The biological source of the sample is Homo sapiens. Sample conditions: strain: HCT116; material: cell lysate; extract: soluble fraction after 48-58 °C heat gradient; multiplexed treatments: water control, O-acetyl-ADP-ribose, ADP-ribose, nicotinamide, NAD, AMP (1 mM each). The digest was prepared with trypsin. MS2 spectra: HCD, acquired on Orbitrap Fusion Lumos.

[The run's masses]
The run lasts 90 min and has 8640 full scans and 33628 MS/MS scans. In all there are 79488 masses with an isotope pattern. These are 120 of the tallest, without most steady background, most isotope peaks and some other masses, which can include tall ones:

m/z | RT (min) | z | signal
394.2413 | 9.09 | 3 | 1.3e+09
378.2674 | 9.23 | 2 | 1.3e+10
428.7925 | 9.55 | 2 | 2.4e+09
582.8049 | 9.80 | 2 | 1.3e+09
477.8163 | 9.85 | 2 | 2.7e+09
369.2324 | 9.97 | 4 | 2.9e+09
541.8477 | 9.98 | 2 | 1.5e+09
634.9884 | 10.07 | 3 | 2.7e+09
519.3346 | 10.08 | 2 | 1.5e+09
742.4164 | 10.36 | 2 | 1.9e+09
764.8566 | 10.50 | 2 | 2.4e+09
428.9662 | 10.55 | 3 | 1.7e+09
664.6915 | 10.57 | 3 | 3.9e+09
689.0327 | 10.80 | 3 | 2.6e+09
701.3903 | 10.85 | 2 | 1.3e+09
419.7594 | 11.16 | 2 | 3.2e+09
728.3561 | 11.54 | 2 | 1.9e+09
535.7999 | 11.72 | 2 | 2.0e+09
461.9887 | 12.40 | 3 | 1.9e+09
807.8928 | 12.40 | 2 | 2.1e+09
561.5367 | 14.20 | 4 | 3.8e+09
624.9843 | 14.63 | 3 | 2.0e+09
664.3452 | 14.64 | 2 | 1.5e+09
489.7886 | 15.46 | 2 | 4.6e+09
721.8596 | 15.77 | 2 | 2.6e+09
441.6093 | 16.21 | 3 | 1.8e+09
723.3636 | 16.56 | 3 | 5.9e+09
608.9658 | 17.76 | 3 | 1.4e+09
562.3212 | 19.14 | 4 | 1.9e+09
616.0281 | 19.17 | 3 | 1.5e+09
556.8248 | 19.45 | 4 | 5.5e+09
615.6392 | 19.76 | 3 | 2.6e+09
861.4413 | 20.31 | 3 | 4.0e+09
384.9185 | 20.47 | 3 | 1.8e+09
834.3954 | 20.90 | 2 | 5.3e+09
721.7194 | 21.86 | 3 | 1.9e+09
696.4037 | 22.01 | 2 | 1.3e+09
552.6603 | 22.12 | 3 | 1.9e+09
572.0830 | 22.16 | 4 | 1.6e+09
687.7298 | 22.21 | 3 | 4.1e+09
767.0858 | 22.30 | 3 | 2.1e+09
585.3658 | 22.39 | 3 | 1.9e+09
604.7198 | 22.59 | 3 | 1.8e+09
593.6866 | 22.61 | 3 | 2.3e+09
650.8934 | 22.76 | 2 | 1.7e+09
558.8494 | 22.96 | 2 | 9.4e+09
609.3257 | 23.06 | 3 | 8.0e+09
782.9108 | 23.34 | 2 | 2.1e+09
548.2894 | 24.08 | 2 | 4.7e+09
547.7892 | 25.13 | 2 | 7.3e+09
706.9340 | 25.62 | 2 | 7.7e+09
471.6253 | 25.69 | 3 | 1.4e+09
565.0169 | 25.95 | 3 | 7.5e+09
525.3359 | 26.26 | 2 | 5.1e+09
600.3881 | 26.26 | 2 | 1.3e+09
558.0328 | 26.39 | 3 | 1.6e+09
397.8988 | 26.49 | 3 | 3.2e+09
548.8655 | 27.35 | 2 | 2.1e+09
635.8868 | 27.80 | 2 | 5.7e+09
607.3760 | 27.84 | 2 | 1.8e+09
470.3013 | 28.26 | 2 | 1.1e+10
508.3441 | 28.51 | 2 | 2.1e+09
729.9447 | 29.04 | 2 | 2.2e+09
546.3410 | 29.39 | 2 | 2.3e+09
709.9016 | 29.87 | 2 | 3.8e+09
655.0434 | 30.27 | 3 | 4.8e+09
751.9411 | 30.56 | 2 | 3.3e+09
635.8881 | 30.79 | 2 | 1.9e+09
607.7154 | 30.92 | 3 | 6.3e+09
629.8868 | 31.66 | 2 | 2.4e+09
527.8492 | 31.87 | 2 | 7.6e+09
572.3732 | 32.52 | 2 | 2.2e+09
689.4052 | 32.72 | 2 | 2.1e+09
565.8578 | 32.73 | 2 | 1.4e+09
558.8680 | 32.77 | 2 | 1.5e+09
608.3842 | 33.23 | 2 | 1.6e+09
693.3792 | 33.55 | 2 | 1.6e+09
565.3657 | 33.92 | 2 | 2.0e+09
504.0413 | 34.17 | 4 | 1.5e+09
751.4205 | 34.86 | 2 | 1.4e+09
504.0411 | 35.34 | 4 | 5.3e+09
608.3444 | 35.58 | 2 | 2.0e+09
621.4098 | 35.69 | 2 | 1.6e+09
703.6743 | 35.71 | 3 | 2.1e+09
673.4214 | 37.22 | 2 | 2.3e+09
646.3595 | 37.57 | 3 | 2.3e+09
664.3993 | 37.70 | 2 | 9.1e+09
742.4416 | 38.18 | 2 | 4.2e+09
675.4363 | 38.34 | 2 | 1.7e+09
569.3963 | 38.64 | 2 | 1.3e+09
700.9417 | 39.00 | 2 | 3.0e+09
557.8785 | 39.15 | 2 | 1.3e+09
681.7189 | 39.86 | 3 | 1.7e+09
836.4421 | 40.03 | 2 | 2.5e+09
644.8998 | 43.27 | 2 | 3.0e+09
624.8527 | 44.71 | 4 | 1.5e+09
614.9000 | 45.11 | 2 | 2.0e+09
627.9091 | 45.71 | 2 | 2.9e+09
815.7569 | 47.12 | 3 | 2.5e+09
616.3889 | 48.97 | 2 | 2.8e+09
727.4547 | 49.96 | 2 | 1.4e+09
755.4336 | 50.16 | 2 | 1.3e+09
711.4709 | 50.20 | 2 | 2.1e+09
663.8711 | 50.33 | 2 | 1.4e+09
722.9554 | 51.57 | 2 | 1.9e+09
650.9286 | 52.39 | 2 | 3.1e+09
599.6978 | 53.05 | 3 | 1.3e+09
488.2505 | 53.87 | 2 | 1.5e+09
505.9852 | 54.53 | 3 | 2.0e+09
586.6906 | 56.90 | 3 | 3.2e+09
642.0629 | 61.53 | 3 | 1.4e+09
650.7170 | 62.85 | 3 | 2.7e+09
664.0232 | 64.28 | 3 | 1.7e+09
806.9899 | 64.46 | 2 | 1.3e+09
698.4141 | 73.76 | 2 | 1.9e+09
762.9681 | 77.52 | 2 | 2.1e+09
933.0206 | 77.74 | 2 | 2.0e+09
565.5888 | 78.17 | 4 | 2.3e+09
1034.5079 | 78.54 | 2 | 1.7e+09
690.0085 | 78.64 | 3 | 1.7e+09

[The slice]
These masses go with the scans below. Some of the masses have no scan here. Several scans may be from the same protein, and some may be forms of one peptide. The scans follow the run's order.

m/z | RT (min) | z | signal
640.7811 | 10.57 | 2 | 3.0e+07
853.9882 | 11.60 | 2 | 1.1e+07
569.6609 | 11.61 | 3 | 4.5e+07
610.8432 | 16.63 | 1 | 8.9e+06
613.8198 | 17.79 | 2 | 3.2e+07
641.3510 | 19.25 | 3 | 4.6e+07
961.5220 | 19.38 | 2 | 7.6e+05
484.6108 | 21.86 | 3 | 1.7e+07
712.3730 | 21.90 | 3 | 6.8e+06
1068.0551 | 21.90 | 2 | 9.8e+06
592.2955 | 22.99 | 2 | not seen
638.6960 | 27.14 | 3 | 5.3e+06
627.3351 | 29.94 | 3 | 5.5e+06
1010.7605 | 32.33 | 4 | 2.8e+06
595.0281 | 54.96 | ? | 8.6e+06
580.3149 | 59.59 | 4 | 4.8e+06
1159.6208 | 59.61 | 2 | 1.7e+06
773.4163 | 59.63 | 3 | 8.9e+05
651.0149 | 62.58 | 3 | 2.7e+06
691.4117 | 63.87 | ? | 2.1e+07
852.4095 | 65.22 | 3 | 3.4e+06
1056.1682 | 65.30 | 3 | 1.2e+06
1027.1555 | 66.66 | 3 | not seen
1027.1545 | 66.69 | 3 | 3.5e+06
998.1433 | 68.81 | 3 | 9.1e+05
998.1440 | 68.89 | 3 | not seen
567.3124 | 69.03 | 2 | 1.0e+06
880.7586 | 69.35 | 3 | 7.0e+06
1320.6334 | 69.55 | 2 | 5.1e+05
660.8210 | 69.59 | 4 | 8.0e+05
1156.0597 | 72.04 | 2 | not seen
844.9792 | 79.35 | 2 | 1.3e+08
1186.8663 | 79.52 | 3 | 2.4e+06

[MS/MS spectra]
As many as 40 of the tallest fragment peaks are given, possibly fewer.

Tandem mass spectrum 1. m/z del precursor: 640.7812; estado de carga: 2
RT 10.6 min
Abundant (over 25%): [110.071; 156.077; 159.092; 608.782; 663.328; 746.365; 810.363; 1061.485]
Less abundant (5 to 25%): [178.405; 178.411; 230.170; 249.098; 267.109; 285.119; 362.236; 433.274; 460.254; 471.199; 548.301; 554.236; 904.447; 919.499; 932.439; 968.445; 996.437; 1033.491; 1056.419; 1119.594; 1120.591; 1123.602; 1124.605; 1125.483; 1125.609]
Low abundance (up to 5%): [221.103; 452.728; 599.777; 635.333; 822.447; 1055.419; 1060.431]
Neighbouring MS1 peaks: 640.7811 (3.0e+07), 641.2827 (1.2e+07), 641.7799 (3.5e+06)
Ranked matches:
  (tmtpro)-QDDM(ox)WEH: 99%
Interpreted peaks:
156.077 → y1
285.119 → y2
471.199 → y3
433.274 → b1
548.301 → b2
663.328 → b3
810.363 → b4
996.437 → b5
1125.483 → b6
267.109 → y2-H2O
554.236 → y4-CH4SO
746.365 → b4-CH4SO
932.439 → b5-CH4SO
1061.485 → b6-CH4SO
635.333 → a3
968.445 → a5
608.782 → precursor-CH4SO^2+
110.071 → immonium H
159.092 → immonium W

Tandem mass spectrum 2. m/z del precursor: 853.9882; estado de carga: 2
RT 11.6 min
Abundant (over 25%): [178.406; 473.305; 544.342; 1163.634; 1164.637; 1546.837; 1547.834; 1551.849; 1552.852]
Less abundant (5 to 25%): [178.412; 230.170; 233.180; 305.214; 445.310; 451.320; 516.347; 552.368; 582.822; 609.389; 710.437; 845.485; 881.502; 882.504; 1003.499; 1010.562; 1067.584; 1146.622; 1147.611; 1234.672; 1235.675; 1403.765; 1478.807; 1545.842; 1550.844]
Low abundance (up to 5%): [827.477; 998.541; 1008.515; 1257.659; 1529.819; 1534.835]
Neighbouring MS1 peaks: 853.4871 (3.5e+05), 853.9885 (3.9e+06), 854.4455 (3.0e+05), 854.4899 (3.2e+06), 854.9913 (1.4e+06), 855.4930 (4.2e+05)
Ranked matches:
  (tmtpro)-PAAPGGAGNTGTK(tmtpro): 99%
Interpreted peaks:
451.320 → y1
552.368 → y2
609.389 → y3
710.437 → y4
881.502 → y6
1163.634 → y10
1234.672 → y11
473.305 → b2
544.342 → b3
445.310 → a2
516.347 → a3
305.214 → whole tag
882.504 → y6 13C

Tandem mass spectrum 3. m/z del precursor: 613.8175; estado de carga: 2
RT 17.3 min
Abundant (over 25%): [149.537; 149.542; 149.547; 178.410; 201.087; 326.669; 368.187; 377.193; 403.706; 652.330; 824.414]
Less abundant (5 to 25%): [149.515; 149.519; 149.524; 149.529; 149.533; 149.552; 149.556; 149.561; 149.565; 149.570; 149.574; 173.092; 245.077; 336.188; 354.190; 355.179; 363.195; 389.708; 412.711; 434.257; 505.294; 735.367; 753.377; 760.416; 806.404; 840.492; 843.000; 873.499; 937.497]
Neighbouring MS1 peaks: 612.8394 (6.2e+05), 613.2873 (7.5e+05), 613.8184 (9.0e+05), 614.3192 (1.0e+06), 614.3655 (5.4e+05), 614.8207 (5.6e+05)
Ranked matches:
  (tmtpro)-EAM(ox)TAIAEA: 99%
Interpreted peaks:
434.257 → b1
505.294 → b2
652.330 → b3
753.377 → b4
824.414 → b5
937.497 → b6
201.087 → y2-H2O
735.367 → b4-H2O
760.416 → b5-CH4SO
806.404 → b5-H2O
873.499 → b6-CH4SO

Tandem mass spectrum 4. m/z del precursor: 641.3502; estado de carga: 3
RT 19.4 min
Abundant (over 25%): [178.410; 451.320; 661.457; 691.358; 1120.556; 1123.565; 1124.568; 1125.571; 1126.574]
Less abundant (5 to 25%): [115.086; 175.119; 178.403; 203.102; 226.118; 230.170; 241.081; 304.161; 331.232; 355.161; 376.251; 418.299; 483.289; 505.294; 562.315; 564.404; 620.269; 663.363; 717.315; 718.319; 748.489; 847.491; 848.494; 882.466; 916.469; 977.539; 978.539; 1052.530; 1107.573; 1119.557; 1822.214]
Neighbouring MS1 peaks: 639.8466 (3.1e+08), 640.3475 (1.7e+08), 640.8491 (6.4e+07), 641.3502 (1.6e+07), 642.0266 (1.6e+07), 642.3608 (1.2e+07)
Ranked matches:
  (tmtpro)-AEGEPQEESPLK(tmtpro): 99%
Interpreted peaks:
451.320 → y1
564.404 → y2
661.457 → y3
331.232 → y3^2+
748.489 → y4
376.251 → b1
505.294 → b2
562.315 → b3
691.358 → b4
916.469 → b6
663.363 → a4
355.161 → int(EPQ)

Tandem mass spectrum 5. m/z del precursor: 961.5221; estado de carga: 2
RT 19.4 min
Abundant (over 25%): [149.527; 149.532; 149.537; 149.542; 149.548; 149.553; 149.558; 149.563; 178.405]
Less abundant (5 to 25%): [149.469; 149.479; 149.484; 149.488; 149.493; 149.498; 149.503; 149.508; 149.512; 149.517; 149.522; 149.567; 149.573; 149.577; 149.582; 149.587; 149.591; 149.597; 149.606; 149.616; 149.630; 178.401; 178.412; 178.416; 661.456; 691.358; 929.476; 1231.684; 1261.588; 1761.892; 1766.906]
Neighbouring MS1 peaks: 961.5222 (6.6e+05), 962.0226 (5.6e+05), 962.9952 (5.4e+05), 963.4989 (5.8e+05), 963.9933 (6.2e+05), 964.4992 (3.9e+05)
Ranked matches:
  (tmtpro)-AEGEPQEESPLK(tmtpro): 60%
Interpreted peaks:
661.456 → y3
1231.684 → y8
691.358 → b4
1261.588 → b9

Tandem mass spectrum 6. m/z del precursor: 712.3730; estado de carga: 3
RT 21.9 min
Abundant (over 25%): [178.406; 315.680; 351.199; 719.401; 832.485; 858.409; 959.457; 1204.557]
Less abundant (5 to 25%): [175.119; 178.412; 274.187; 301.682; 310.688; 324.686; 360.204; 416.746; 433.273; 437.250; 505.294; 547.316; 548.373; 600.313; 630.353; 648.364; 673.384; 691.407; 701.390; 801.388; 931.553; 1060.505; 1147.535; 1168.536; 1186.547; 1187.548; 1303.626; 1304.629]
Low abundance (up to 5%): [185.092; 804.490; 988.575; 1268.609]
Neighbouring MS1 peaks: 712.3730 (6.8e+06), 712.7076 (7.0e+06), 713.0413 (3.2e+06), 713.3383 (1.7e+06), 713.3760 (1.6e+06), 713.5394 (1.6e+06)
Ranked matches:
  (tmtpro)-QNTAIVGSTTGSNYYVR: 99%
Interpreted peaks:
175.119 → y1
274.187 → y2
437.250 → y3
600.313 → y4
801.388 → y6
858.409 → y7
959.457 → y8
1060.505 → y9
1147.535 → y10
1204.557 → y11
1303.626 → y12
433.273 → b1
547.316 → b2
648.364 → b3
719.401 → b4
832.485 → b5
931.553 → b6
988.575 → b7
1186.547 → y11-H2O
630.353 → b3-H2O
701.390 → b4-H2O
691.407 → a4
804.490 → a5
1187.548 → y11-H2O 13C
1304.629 → y12 13C

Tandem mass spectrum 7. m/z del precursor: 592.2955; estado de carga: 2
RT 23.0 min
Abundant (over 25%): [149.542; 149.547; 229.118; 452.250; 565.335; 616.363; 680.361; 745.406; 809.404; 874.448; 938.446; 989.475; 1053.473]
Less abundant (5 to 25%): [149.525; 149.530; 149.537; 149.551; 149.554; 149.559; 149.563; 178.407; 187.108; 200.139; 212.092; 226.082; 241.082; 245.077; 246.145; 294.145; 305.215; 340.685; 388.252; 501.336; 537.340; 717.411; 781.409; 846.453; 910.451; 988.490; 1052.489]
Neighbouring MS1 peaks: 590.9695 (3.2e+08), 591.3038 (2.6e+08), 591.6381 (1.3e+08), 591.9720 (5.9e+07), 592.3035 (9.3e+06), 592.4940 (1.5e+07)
Ranked matches:
  (tmtpro)-M(ox)LDEENI: 99%
Interpreted peaks:
246.145 → y2
452.250 → b1
565.335 → b2
680.361 → b3
809.404 → b4
938.446 → b5
1052.489 → b6
229.118 → y2-NH3
501.336 → b2-CH4SO
616.363 → b3-CH4SO
745.406 → b4-CH4SO
874.448 → b5-CH4SO
988.490 → b6-CH4SO
537.340 → a2
781.409 → a4
910.451 → a5
245.077 → int(DE)
305.215 → whole tag

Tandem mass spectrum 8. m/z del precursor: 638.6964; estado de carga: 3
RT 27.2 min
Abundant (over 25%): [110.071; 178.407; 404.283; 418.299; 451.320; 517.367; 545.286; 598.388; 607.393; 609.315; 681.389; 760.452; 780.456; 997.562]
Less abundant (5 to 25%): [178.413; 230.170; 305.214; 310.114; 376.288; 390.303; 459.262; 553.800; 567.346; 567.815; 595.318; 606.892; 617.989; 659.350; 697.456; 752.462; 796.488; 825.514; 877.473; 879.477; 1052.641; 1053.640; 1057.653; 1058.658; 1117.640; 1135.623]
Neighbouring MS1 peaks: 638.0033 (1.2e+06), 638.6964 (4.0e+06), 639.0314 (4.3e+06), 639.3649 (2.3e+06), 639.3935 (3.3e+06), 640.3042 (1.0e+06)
Ranked matches:
  (tmtpro)-VYNVHGDQVFK(tmtpro): 99%
Interpreted peaks:
451.320 → y1
598.388 → y2
697.456 → y3
825.514 → y4
997.562 → y6
567.815 → y7^2+
404.283 → b1
567.346 → b2
681.389 → b3
780.456 → b4
459.262 → b5^2+
545.286 → b7^2+
609.315 → b8^2+
376.288 → a1
752.462 → a4
310.114 → int(HGD)
110.071 → immonium H
305.214 → whole tag

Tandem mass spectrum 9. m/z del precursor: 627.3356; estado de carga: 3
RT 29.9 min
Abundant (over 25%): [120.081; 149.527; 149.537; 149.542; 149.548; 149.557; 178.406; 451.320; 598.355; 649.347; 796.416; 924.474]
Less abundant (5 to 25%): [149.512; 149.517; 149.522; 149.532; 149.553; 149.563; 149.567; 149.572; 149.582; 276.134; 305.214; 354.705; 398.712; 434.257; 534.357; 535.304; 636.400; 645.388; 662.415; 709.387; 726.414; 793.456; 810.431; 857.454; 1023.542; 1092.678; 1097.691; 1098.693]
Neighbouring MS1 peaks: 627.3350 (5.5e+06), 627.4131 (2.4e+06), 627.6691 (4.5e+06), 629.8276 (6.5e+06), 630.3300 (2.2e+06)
Ranked matches:
  (tmtpro)-ETNFQVMQM(ox)K(tmtpro): 99%
Interpreted peaks:
451.320 → y1
598.355 → y2
726.414 → y3
857.454 → y4
434.257 → b1
535.304 → b2
649.347 → b3
796.416 → b4
924.474 → b5
1023.542 → b6
534.357 → y2-CH4SO
662.415 → y3-CH4SO
709.387 → y3-NH3
793.456 → y4-CH4SO
276.134 → int(FQ)
120.081 → immonium F
305.214 → whole tag

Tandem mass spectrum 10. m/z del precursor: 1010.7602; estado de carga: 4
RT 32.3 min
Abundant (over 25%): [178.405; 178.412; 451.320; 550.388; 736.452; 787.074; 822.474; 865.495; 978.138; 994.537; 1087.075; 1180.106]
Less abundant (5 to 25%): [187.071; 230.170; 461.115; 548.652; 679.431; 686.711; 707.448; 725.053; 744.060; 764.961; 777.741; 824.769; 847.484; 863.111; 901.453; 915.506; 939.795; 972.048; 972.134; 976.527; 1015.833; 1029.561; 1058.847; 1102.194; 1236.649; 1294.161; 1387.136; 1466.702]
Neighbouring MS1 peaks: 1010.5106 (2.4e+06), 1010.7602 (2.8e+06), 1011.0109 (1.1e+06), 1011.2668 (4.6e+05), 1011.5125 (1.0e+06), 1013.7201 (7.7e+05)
Ranked matches:
  (tmtpro)-K(tmtpro)K(tmtpro)EDDDGEIDDGEIDDDDLEEGEVK(tmtpro) isolated at M+1: 99%
Interpreted peaks:
451.320 → y1
550.388 → y2
679.431 → y3
736.452 → y4
865.495 → y5
994.537 → y6
707.448 → b4^2+
764.961 → b5^2+
822.474 → b6^2+
548.652 → b6^3+
915.506 → b8^2+
972.048 → b9^2+
1029.561 → b10^2+
686.711 → b10^3+
1087.075 → b11^2+
725.053 → b11^3+
744.060 → b12^3+
1180.106 → b13^2+
787.074 → b13^3+
1236.649 → b14^2+
824.769 → b14^3+
1294.161 → b15^2+
863.111 → b15^3+
901.453 → b16^3+
939.795 → b17^3+
1466.702 → b18^2+
978.138 → b18^3+
1015.833 → b19^3+
1058.847 → b20^3+
847.484 → y5-H2O
976.527 → y6-H2O
187.071 → int(GE)
461.115 → int(DDDD)

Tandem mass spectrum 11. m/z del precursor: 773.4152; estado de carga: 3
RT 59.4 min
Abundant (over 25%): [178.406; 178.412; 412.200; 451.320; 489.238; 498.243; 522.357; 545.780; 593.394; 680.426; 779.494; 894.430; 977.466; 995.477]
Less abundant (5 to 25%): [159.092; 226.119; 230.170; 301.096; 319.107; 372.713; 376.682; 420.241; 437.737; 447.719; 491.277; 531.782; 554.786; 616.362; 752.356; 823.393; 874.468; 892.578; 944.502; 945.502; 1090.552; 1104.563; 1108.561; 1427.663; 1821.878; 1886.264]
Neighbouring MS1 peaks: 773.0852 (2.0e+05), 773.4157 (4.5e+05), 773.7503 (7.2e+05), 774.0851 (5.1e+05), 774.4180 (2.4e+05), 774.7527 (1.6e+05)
Ranked matches:
  (tmtpro)-ADM(ox)GGAATIC(cam)SAIVSAAK(tmtpro): 99%
Interpreted peaks:
451.320 → y1
522.357 → y2
593.394 → y3
680.426 → y4
779.494 → y5
892.578 → y6
491.277 → b2
752.356 → b5
823.393 → b6
894.430 → b7
995.477 → b8
1108.561 → b9
977.466 → b8-H2O
1090.552 → b9-H2O
301.096 → int(C(cam)SA-H2O)
319.107 → int(C(cam)SA)

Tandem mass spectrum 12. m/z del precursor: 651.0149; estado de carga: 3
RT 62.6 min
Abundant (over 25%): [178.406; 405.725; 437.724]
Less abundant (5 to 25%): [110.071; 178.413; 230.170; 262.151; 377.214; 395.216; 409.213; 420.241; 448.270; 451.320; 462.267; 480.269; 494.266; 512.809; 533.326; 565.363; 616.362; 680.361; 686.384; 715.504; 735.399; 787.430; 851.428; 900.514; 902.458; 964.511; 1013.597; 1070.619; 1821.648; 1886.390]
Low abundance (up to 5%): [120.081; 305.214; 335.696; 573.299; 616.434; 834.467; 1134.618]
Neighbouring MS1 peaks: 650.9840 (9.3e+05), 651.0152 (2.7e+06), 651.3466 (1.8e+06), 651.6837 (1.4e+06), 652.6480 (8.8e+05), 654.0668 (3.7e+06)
Ranked matches:
  (tmtpro)-DLM(ox)HGLITLM(ox)LDSR: 99%
Interpreted peaks:
262.151 → y2
851.428 → y7
964.511 → y8
1134.618 → y10
420.241 → b1
533.326 → b2
680.361 → b3
409.213 → b4^2+
437.724 → b5^2+
494.266 → b6^2+
573.299 → y5-CH4SO
686.384 → y6-CH4SO
787.430 → y7-CH4SO
900.514 → y8-CH4SO
1013.597 → y9-CH4SO
1070.619 → y10-CH4SO
616.362 → b3-CH4SO
110.071 → immonium H
305.214 → whole tag

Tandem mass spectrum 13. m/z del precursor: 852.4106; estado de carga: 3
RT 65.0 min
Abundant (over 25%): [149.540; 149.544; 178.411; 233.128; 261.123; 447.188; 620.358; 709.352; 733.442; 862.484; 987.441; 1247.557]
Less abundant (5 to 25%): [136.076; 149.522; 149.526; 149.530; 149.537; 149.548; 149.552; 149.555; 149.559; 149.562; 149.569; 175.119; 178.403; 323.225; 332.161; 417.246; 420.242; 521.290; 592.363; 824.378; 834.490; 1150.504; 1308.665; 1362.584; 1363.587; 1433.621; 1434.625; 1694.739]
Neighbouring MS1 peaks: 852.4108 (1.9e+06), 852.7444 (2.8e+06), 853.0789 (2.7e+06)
Ranked matches:
  (tmtpro)-DTVLEPYADPYYDYEIER: 99%
Interpreted peaks:
175.119 → y1
417.246 → y3
709.352 → y5
824.378 → y6
987.441 → y7
1150.504 → y8
1247.557 → y9
1362.584 → y10
1433.621 → y11
420.242 → b1
521.290 → b2
620.358 → b3
733.442 → b4
862.484 → b5
1308.665 → b9
592.363 → a3
834.490 → a5
233.128 → int(PY-CO)
261.123 → int(PY)
332.161 → int(PYA)
447.188 → int(PYAD)
136.076 → immonium Y
1363.587 → y10 13C
1434.625 → y11 13C

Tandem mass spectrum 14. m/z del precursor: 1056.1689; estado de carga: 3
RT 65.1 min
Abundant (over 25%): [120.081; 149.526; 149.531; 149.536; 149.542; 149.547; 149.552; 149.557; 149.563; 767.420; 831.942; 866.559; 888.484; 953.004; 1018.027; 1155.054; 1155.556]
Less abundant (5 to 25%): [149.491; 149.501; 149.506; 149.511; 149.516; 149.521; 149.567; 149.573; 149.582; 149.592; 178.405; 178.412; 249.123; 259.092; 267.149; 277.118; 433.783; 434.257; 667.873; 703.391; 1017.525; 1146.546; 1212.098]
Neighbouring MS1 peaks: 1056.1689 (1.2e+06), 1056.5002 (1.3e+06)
Ranked matches:
  (tmtpro)-EK(tmtpro)PPC(cam)NAQELEEC(cam)DIFFEESS: 99%
Interpreted peaks:
434.257 → b1
866.559 → b2
433.783 → b2^2+
667.873 → b6^2+
703.391 → b7^2+
767.420 → b8^2+
831.942 → b9^2+
888.484 → b10^2+
953.004 → b11^2+
1017.525 → b12^2+
1155.054 → b14^2+
1146.546 → b14-NH3^2+
120.081 → immonium F
1018.027 → b12^2+ 13C
1155.556 → b14^2+ 13C

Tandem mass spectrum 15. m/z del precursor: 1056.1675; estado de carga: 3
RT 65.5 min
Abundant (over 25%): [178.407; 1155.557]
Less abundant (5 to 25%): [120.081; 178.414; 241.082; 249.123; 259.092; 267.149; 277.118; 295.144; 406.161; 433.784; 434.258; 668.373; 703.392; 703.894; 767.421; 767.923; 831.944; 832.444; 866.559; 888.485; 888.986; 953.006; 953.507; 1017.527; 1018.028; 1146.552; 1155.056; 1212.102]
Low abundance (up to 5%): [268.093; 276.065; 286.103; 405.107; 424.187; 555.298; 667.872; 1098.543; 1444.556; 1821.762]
The same precursor as scan 14 and at about the same time. Recurring here: scan 14's b6^2+, b7^2+, b8^2+, b9^2+, b10^2+, b11^2+, b12^2+ and b14^2+.
Ranked matches:
  (tmtpro)-EK(tmtpro)PPC(cam)NAQELEEC(cam)DIFFEESS: 99%
Interpreted peaks:
434.258 → b1
866.559 → b2
433.784 → b2^2+
667.872 → b6^2+
703.392 → b7^2+
767.421 → b8^2+
831.944 → b9^2+
888.485 → b10^2+
953.006 → b11^2+
1017.527 → b12^2+
1155.056 → b14^2+
1146.552 → b14-NH3^2+
405.107 → int(EC(cam)D)
406.161 → int(FEE)
424.187 → int(FFE)
120.081 → immonium F
668.373 → b6^2+ 13C
703.894 → b7^2+ 13C
767.923 → b8^2+ 13C
832.444 → b9^2+ 13C
888.986 → b10^2+ 13C
953.507 → b11^2+ 13C
1018.028 → b12^2+ 13C

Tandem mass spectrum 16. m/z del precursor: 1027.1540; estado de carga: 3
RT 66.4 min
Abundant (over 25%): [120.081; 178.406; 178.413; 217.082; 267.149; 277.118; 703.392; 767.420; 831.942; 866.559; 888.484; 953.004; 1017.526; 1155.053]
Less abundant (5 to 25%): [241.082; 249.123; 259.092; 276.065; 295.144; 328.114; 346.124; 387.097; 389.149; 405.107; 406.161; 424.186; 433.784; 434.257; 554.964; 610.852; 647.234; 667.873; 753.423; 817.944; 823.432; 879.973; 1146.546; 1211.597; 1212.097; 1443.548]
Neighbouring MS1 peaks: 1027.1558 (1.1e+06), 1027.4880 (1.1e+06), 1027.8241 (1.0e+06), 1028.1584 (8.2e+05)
Against scan 15, the neutral mass is about 87.04 Da lighter. Recurring here: that scan's b6^2+, b7^2+, b8^2+, b9^2+, b10^2+, b11^2+, b12^2+ and b14^2+.
Ranked matches:
  (tmtpro)-EK(tmtpro)PPC(cam)NAQELEEC(cam)DIFFEES: 99%
Interpreted peaks:
434.257 → b1
866.559 → b2
433.784 → b2^2+
610.852 → b5^2+
667.873 → b6^2+
703.392 → b7^2+
767.420 → b8^2+
831.942 → b9^2+
888.484 → b10^2+
953.004 → b11^2+
1017.526 → b12^2+
1155.053 → b14^2+
1211.597 → b15^2+
217.082 → y2-H2O
346.124 → y3-H2O
823.432 → b9-NH3^2+
879.973 → b10-NH3^2+
1146.546 → b14-NH3^2+
241.082 → int(EE-H2O)
249.123 → int(FE-CO)
259.092 → int(EE)
267.149 → int(FF-CO)
276.065 → int(C(cam)D)
277.118 → int(FE)
295.144 → int(FF)
387.097 → int(EC(cam)D-H2O)
389.149 → int(C(cam)DI)
405.107 → int(EC(cam)D)
406.161 → int(FEE)
424.186 → int(FFE)
120.081 → immonium F
1212.097 → b15^2+ 13C

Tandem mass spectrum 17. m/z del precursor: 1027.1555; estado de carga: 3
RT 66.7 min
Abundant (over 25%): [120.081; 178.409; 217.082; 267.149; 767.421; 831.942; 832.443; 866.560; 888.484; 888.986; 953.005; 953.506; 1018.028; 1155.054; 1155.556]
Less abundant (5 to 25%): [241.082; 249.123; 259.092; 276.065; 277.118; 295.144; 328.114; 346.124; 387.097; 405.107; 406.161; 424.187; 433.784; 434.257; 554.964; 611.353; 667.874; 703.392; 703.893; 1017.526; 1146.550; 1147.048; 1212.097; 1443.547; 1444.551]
Same precursor as scan 16 and at about the same time. The peaks in common include scan 16's b6^2+, b7^2+, b8^2+, b9^2+, b10^2+, b11^2+, b12^2+ and b14^2+.
Ranked matches:
  (tmtpro)-EK(tmtpro)PPC(cam)NAQELEEC(cam)DIFFEES: 99%
Interpreted peaks:
434.257 → b1
866.560 → b2
433.784 → b2^2+
667.874 → b6^2+
703.392 → b7^2+
767.421 → b8^2+
831.942 → b9^2+
888.484 → b10^2+
953.005 → b11^2+
1017.526 → b12^2+
1155.054 → b14^2+
217.082 → y2-H2O
346.124 → y3-H2O
1146.550 → b14-NH3^2+
387.097 → int(EC(cam)D-H2O)
405.107 → int(EC(cam)D)
406.161 → int(FEE)
424.187 → int(FFE)
120.081 → immonium F
703.893 → b7^2+ 13C
832.443 → b9^2+ 13C
888.986 → b10^2+ 13C
953.506 → b11^2+ 13C
1018.028 → b12^2+ 13C
1147.048 → b14-NH3^2+ 13C

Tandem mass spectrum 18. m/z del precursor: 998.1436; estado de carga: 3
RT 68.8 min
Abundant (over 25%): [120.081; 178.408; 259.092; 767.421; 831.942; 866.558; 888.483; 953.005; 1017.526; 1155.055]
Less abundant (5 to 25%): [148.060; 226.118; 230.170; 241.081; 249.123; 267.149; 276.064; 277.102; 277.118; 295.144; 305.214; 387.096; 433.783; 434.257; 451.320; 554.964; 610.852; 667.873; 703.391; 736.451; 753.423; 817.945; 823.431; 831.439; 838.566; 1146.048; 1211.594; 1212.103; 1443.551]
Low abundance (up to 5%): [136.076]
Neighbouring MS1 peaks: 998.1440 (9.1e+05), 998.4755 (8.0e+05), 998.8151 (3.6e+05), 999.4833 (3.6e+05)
Against scan 16, this peptide measures about 87.03 Da lighter. Recurring here: scan 16's b7^2+, b8^2+, b9^2+, b10^2+, b11^2+, b12^2+, b14^2+ and b15^2+.
Ranked matches:
  (tmtpro)-EK(tmtpro)PPC(cam)NAQELEEC(cam)DIFFEE: 99%
Interpreted peaks:
148.060 → y1
277.102 → y2
434.257 → b1
866.558 → b2
433.783 → b2^2+
610.852 → b5^2+
667.873 → b6^2+
703.391 → b7^2+
767.421 → b8^2+
831.942 → b9^2+
888.483 → b10^2+
953.005 → b11^2+
1017.526 → b12^2+
1155.055 → b14^2+
1211.594 → b15^2+
259.092 → y2-H2O
823.431 → b9-NH3^2+
1146.048 → b14-H2O^2+
838.566 → a2
249.123 → int(FE-CO)
267.149 → int(FF-CO)
276.064 → int(C(cam)D)
277.118 → int(FE)
295.144 → int(FF)
120.081 → immonium F
305.214 → whole tag
1212.103 → b15^2+ 13C

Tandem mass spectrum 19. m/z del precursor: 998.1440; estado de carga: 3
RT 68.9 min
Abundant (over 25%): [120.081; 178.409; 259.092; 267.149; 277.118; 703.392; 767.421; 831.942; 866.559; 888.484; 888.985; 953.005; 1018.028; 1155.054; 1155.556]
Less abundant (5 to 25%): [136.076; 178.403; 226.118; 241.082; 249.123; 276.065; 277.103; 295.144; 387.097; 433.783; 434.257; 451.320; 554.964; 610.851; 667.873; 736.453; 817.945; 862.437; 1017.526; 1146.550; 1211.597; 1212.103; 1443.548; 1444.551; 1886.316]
Same precursor as scan 18 and at about the same time. Recurring here: scan 18's b8^2+, b9^2+, b10^2+, b11^2+, b12^2+, b14^2+, b15^2+ and y2.
Ranked matches:
  (tmtpro)-EK(tmtpro)PPC(cam)NAQELEEC(cam)DIFFEE: 99%
Interpreted peaks:
277.103 → y2
434.257 → b1
866.559 → b2
433.783 → b2^2+
610.851 → b5^2+
667.873 → b6^2+
703.392 → b7^2+
767.421 → b8^2+
831.942 → b9^2+
888.484 → b10^2+
953.005 → b11^2+
1017.526 → b12^2+
1155.054 → b14^2+
1211.597 → b15^2+
259.092 → y2-H2O
1146.550 → b14-NH3^2+
249.123 → int(FE-CO)
267.149 → int(FF-CO)
276.065 → int(C(cam)D)
277.118 → int(FE)
295.144 → int(FF)
120.081 → immonium F
888.985 → b10^2+ 13C
1018.028 → b12^2+ 13C
1155.556 → b14^2+ 13C
1212.103 → b15^2+ 13C

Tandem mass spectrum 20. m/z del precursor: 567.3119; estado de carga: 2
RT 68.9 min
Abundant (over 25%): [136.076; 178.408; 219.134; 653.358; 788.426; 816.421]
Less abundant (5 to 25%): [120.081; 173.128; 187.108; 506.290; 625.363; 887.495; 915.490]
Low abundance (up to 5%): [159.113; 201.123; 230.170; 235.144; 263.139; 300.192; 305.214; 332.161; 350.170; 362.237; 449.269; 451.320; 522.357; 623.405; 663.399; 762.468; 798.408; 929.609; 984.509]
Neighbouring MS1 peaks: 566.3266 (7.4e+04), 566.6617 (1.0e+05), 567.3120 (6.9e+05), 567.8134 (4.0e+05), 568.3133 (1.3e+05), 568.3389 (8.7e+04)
Ranked matches:
  (tmtpro)-GSGFYVSL: 99%
Interpreted peaks:
219.134 → y2
362.237 → b1
449.269 → b2
506.290 → b3
653.358 → b4
816.421 → b5
915.490 → b6
201.123 → y2-H2O
300.192 → y3-H2O
798.408 → b5-H2O
984.509 → b7-H2O
625.363 → a4
788.426 → a5
887.495 → a6
159.113 → int(VS-CO)
187.108 → int(VS)
235.144 → int(YV-CO)
263.139 → int(YV)
332.161 → int(YVS-H2O)
350.170 → int(YVS)
120.081 → immonium F
136.076 → immonium Y
305.214 → whole tag

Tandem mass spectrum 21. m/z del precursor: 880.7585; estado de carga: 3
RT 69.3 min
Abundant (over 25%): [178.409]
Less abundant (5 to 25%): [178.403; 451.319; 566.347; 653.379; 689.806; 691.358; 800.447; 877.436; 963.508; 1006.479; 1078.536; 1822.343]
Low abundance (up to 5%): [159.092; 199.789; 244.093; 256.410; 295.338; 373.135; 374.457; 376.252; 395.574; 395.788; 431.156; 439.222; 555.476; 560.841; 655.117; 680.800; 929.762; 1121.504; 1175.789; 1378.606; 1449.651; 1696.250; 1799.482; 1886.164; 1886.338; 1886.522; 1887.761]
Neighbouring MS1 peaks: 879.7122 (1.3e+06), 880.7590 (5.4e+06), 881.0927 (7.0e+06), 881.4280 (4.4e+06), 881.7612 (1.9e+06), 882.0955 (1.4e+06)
Ranked matches:
  (tmtpro)-AEGEWEDQEALDYFSDK(tmtpro): 99%
Interpreted peaks:
451.319 → y1
566.347 → y2
653.379 → y3
800.447 → y4
963.508 → y5
1078.536 → y6
376.252 → b1
691.358 → b4
877.436 → b5
1006.479 → b6
1121.504 → b7
1378.606 → b9
1449.651 → b10
373.135 → int(EDQ)
431.156 → int(WED)
159.092 → immonium W

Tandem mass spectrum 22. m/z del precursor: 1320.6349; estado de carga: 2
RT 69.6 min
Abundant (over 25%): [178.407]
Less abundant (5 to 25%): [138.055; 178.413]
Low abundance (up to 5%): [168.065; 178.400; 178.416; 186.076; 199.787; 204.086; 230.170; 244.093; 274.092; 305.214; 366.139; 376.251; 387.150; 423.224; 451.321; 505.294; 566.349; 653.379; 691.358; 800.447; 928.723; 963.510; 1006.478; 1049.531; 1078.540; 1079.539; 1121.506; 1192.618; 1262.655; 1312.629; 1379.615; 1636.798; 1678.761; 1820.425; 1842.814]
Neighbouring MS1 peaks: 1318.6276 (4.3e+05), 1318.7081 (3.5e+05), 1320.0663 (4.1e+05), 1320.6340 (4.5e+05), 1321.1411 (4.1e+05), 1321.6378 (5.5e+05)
Same neutral mass as scan 21, in a different charge state and at about the same time. The peaks in common include that scan's b6, b7, y1, y2, y3, y4, y5 and y6.
Ranked matches:
  (tmtpro)-AEGEWEDQEALDYFSDK(tmtpro): 90%
Interpreted peaks:
451.321 → y1
566.349 → y2
653.379 → y3
800.447 → y4
963.510 → y5
1078.540 → y6
1262.655 → y8
376.251 → b1
505.294 → b2
691.358 → b4
1006.478 → b6
1121.506 → b7
305.214 → whole tag

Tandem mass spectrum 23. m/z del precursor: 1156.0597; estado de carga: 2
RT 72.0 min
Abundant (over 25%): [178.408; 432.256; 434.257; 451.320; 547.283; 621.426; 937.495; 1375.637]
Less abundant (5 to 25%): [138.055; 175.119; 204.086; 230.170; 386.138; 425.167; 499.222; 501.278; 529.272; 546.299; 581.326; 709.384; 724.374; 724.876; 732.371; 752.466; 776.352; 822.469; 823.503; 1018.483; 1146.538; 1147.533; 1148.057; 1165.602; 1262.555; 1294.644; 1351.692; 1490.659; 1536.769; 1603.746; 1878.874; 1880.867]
Ranked matches:
  (tmtpro)-EFQLDLDEIENDNGTVR: 90%
Interpreted peaks:
175.119 → y1
432.256 → y4
546.299 → y5
1146.538 → y10
434.257 → b1
581.326 → b2
709.384 → b3
822.469 → b4
937.495 → b5
1165.602 → b7
1294.644 → b8
1536.769 → b10
529.272 → y5-NH3

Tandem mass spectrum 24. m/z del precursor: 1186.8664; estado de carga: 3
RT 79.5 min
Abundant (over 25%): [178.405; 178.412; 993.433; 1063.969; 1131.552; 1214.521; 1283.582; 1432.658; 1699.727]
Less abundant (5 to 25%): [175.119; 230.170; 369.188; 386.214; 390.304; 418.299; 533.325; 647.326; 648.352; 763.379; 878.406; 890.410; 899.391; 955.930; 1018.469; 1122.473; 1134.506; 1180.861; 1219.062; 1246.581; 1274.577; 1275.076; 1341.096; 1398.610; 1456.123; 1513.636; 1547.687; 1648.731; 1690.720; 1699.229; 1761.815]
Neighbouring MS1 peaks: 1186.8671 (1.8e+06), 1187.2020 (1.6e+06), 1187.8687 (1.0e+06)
Ranked matches:
  (tmtpro)-IDDDDDERENFEITDWDLQNEFNPNR: 99%
Interpreted peaks:
175.119 → y1
386.214 → y3
647.326 → y5
890.410 → y7
1018.469 → y8
1131.552 → y9
1246.581 → y10
1432.658 → y11
1547.687 → y12
1648.731 → y13
1761.815 → y14
1219.062 → y19^2+
1283.582 → y20^2+
1341.096 → y21^2+
1398.610 → y22^2+
1456.123 → y23^2+
1513.636 → y24^2+
418.299 → b1
533.325 → b2
648.352 → b3
763.379 → b4
878.406 → b5
993.433 → b6
1122.473 → b7
899.391 → b12^2+
955.930 → b13^2+
1063.969 → b15^2+
1214.521 → b17^2+
369.188 → y3-NH3
1274.577 → y20-H2O^2+
1275.076 → y20-NH3^2+
390.304 → a1
1180.861 → precursor-H2O^3+

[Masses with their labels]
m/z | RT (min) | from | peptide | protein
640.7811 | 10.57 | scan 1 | (tmtpro)-QDDM(ox)WEH | NUDCD1
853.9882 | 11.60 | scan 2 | (tmtpro)-PAAPGGAGNTGTK(tmtpro) | CKAP5
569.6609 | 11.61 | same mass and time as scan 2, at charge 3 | (tmtpro)-PAAPGGAGNTGTK(tmtpro) | CKAP5
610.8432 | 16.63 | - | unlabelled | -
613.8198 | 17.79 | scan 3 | (tmtpro)-EAM(ox)TAIAEA | CKAP5
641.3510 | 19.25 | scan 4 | (tmtpro)-AEGEPQEESPLK(tmtpro) | BCLAF1
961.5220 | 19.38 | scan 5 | (tmtpro)-AEGEPQEESPLK(tmtpro) (uncertain) | BCLAF1, if the peptide is right
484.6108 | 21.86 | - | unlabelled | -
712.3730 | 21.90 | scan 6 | (tmtpro)-QNTAIVGSTTGSNYYVR | PSMC4
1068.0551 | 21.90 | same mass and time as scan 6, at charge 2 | (tmtpro)-QNTAIVGSTTGSNYYVR | PSMC4
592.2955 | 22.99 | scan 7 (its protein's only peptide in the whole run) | (tmtpro)-M(ox)LDEENI | TNFAIP8 (rests on one peptide)
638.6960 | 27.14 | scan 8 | (tmtpro)-VYNVHGDQVFK(tmtpro) | CKAP5
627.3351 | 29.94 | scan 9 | (tmtpro)-ETNFQVMQM(ox)K(tmtpro) | CKAP5
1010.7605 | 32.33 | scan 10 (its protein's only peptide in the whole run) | (tmtpro)-K(tmtpro)K(tmtpro)EDDDGEIDDGEIDDDDLEEGEVK(tmtpro) isolated at M+1 | ZC3H18 (rests on one peptide)
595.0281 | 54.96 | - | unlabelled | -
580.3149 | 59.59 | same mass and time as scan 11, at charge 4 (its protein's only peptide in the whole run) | (tmtpro)-ADM(ox)GGAATIC(cam)SAIVSAAK(tmtpro) | LAP3 (rests on one peptide)
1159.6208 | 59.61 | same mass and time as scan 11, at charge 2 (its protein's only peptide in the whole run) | (tmtpro)-ADM(ox)GGAATIC(cam)SAIVSAAK(tmtpro) | LAP3 (rests on one peptide)
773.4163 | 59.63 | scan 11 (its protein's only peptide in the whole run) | (tmtpro)-ADM(ox)GGAATIC(cam)SAIVSAAK(tmtpro) | LAP3 (rests on one peptide)
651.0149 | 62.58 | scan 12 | (tmtpro)-DLM(ox)HGLITLM(ox)LDSR | CKAP5
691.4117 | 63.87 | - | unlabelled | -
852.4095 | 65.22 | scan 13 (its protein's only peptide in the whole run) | (tmtpro)-DTVLEPYADPYYDYEIER | ZC3H18 (rests on one peptide)
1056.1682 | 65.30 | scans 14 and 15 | (tmtpro)-EK(tmtpro)PPC(cam)NAQELEEC(cam)DIFFEESS | NUDCD1
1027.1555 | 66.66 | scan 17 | (tmtpro)-EK(tmtpro)PPC(cam)NAQELEEC(cam)DIFFEES | NUDCD1
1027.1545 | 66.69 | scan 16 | (tmtpro)-EK(tmtpro)PPC(cam)NAQELEEC(cam)DIFFEES | NUDCD1
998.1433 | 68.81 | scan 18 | (tmtpro)-EK(tmtpro)PPC(cam)NAQELEEC(cam)DIFFEE | NUDCD1
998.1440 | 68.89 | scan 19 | (tmtpro)-EK(tmtpro)PPC(cam)NAQELEEC(cam)DIFFEE | NUDCD1
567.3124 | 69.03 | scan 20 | (tmtpro)-GSGFYVSL | NUDCD1
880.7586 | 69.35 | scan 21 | (tmtpro)-AEGEWEDQEALDYFSDK(tmtpro) | BCLAF1
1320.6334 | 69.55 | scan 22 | (tmtpro)-AEGEWEDQEALDYFSDK(tmtpro) | BCLAF1
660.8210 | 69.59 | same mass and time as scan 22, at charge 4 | (tmtpro)-AEGEWEDQEALDYFSDK(tmtpro) | BCLAF1
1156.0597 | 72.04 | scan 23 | (tmtpro)-EFQLDLDEIENDNGTVR | CKAP5
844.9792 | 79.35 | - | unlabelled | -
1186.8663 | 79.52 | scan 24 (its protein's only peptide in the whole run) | (tmtpro)-IDDDDDERENFEITDWDLQNEFNPNR | TFIP11 (rests on one peptide)

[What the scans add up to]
- Scans 1, 14, 15, 16, 17, 18, 19 and 20: 5 peptides of NudC domain-containing protein 1 (NUDCD1, Q96RS6). These scans cover residues 196-203, 398-418 and 473-479 of its 583 residues.
- Scans 2, 3, 8, 9, 12 and 23: 6 peptides of Cytoskeleton-associated protein 5 (CKAP5, Q14008). These scans cover residues 560-572, 652-661, 701-709, 1393-1403, 1483-1499 and 1641-1654 of its 2032 residues.
- Scans 4, 21 and 22: 2 peptides of Bcl-2-associated transcription factor 1 (BCLAF1, Q9NYF8). These scans cover residues 169-180 and 371-387 of its 920 residues. Scan 5 may belong here too.
- Scans 10 and 13: 2 peptides of Zinc finger CCCH domain-containing protein 18 (ZC3H18, Q86VM9). These scans cover residues 187-211 and 361-378 of its 953 residues.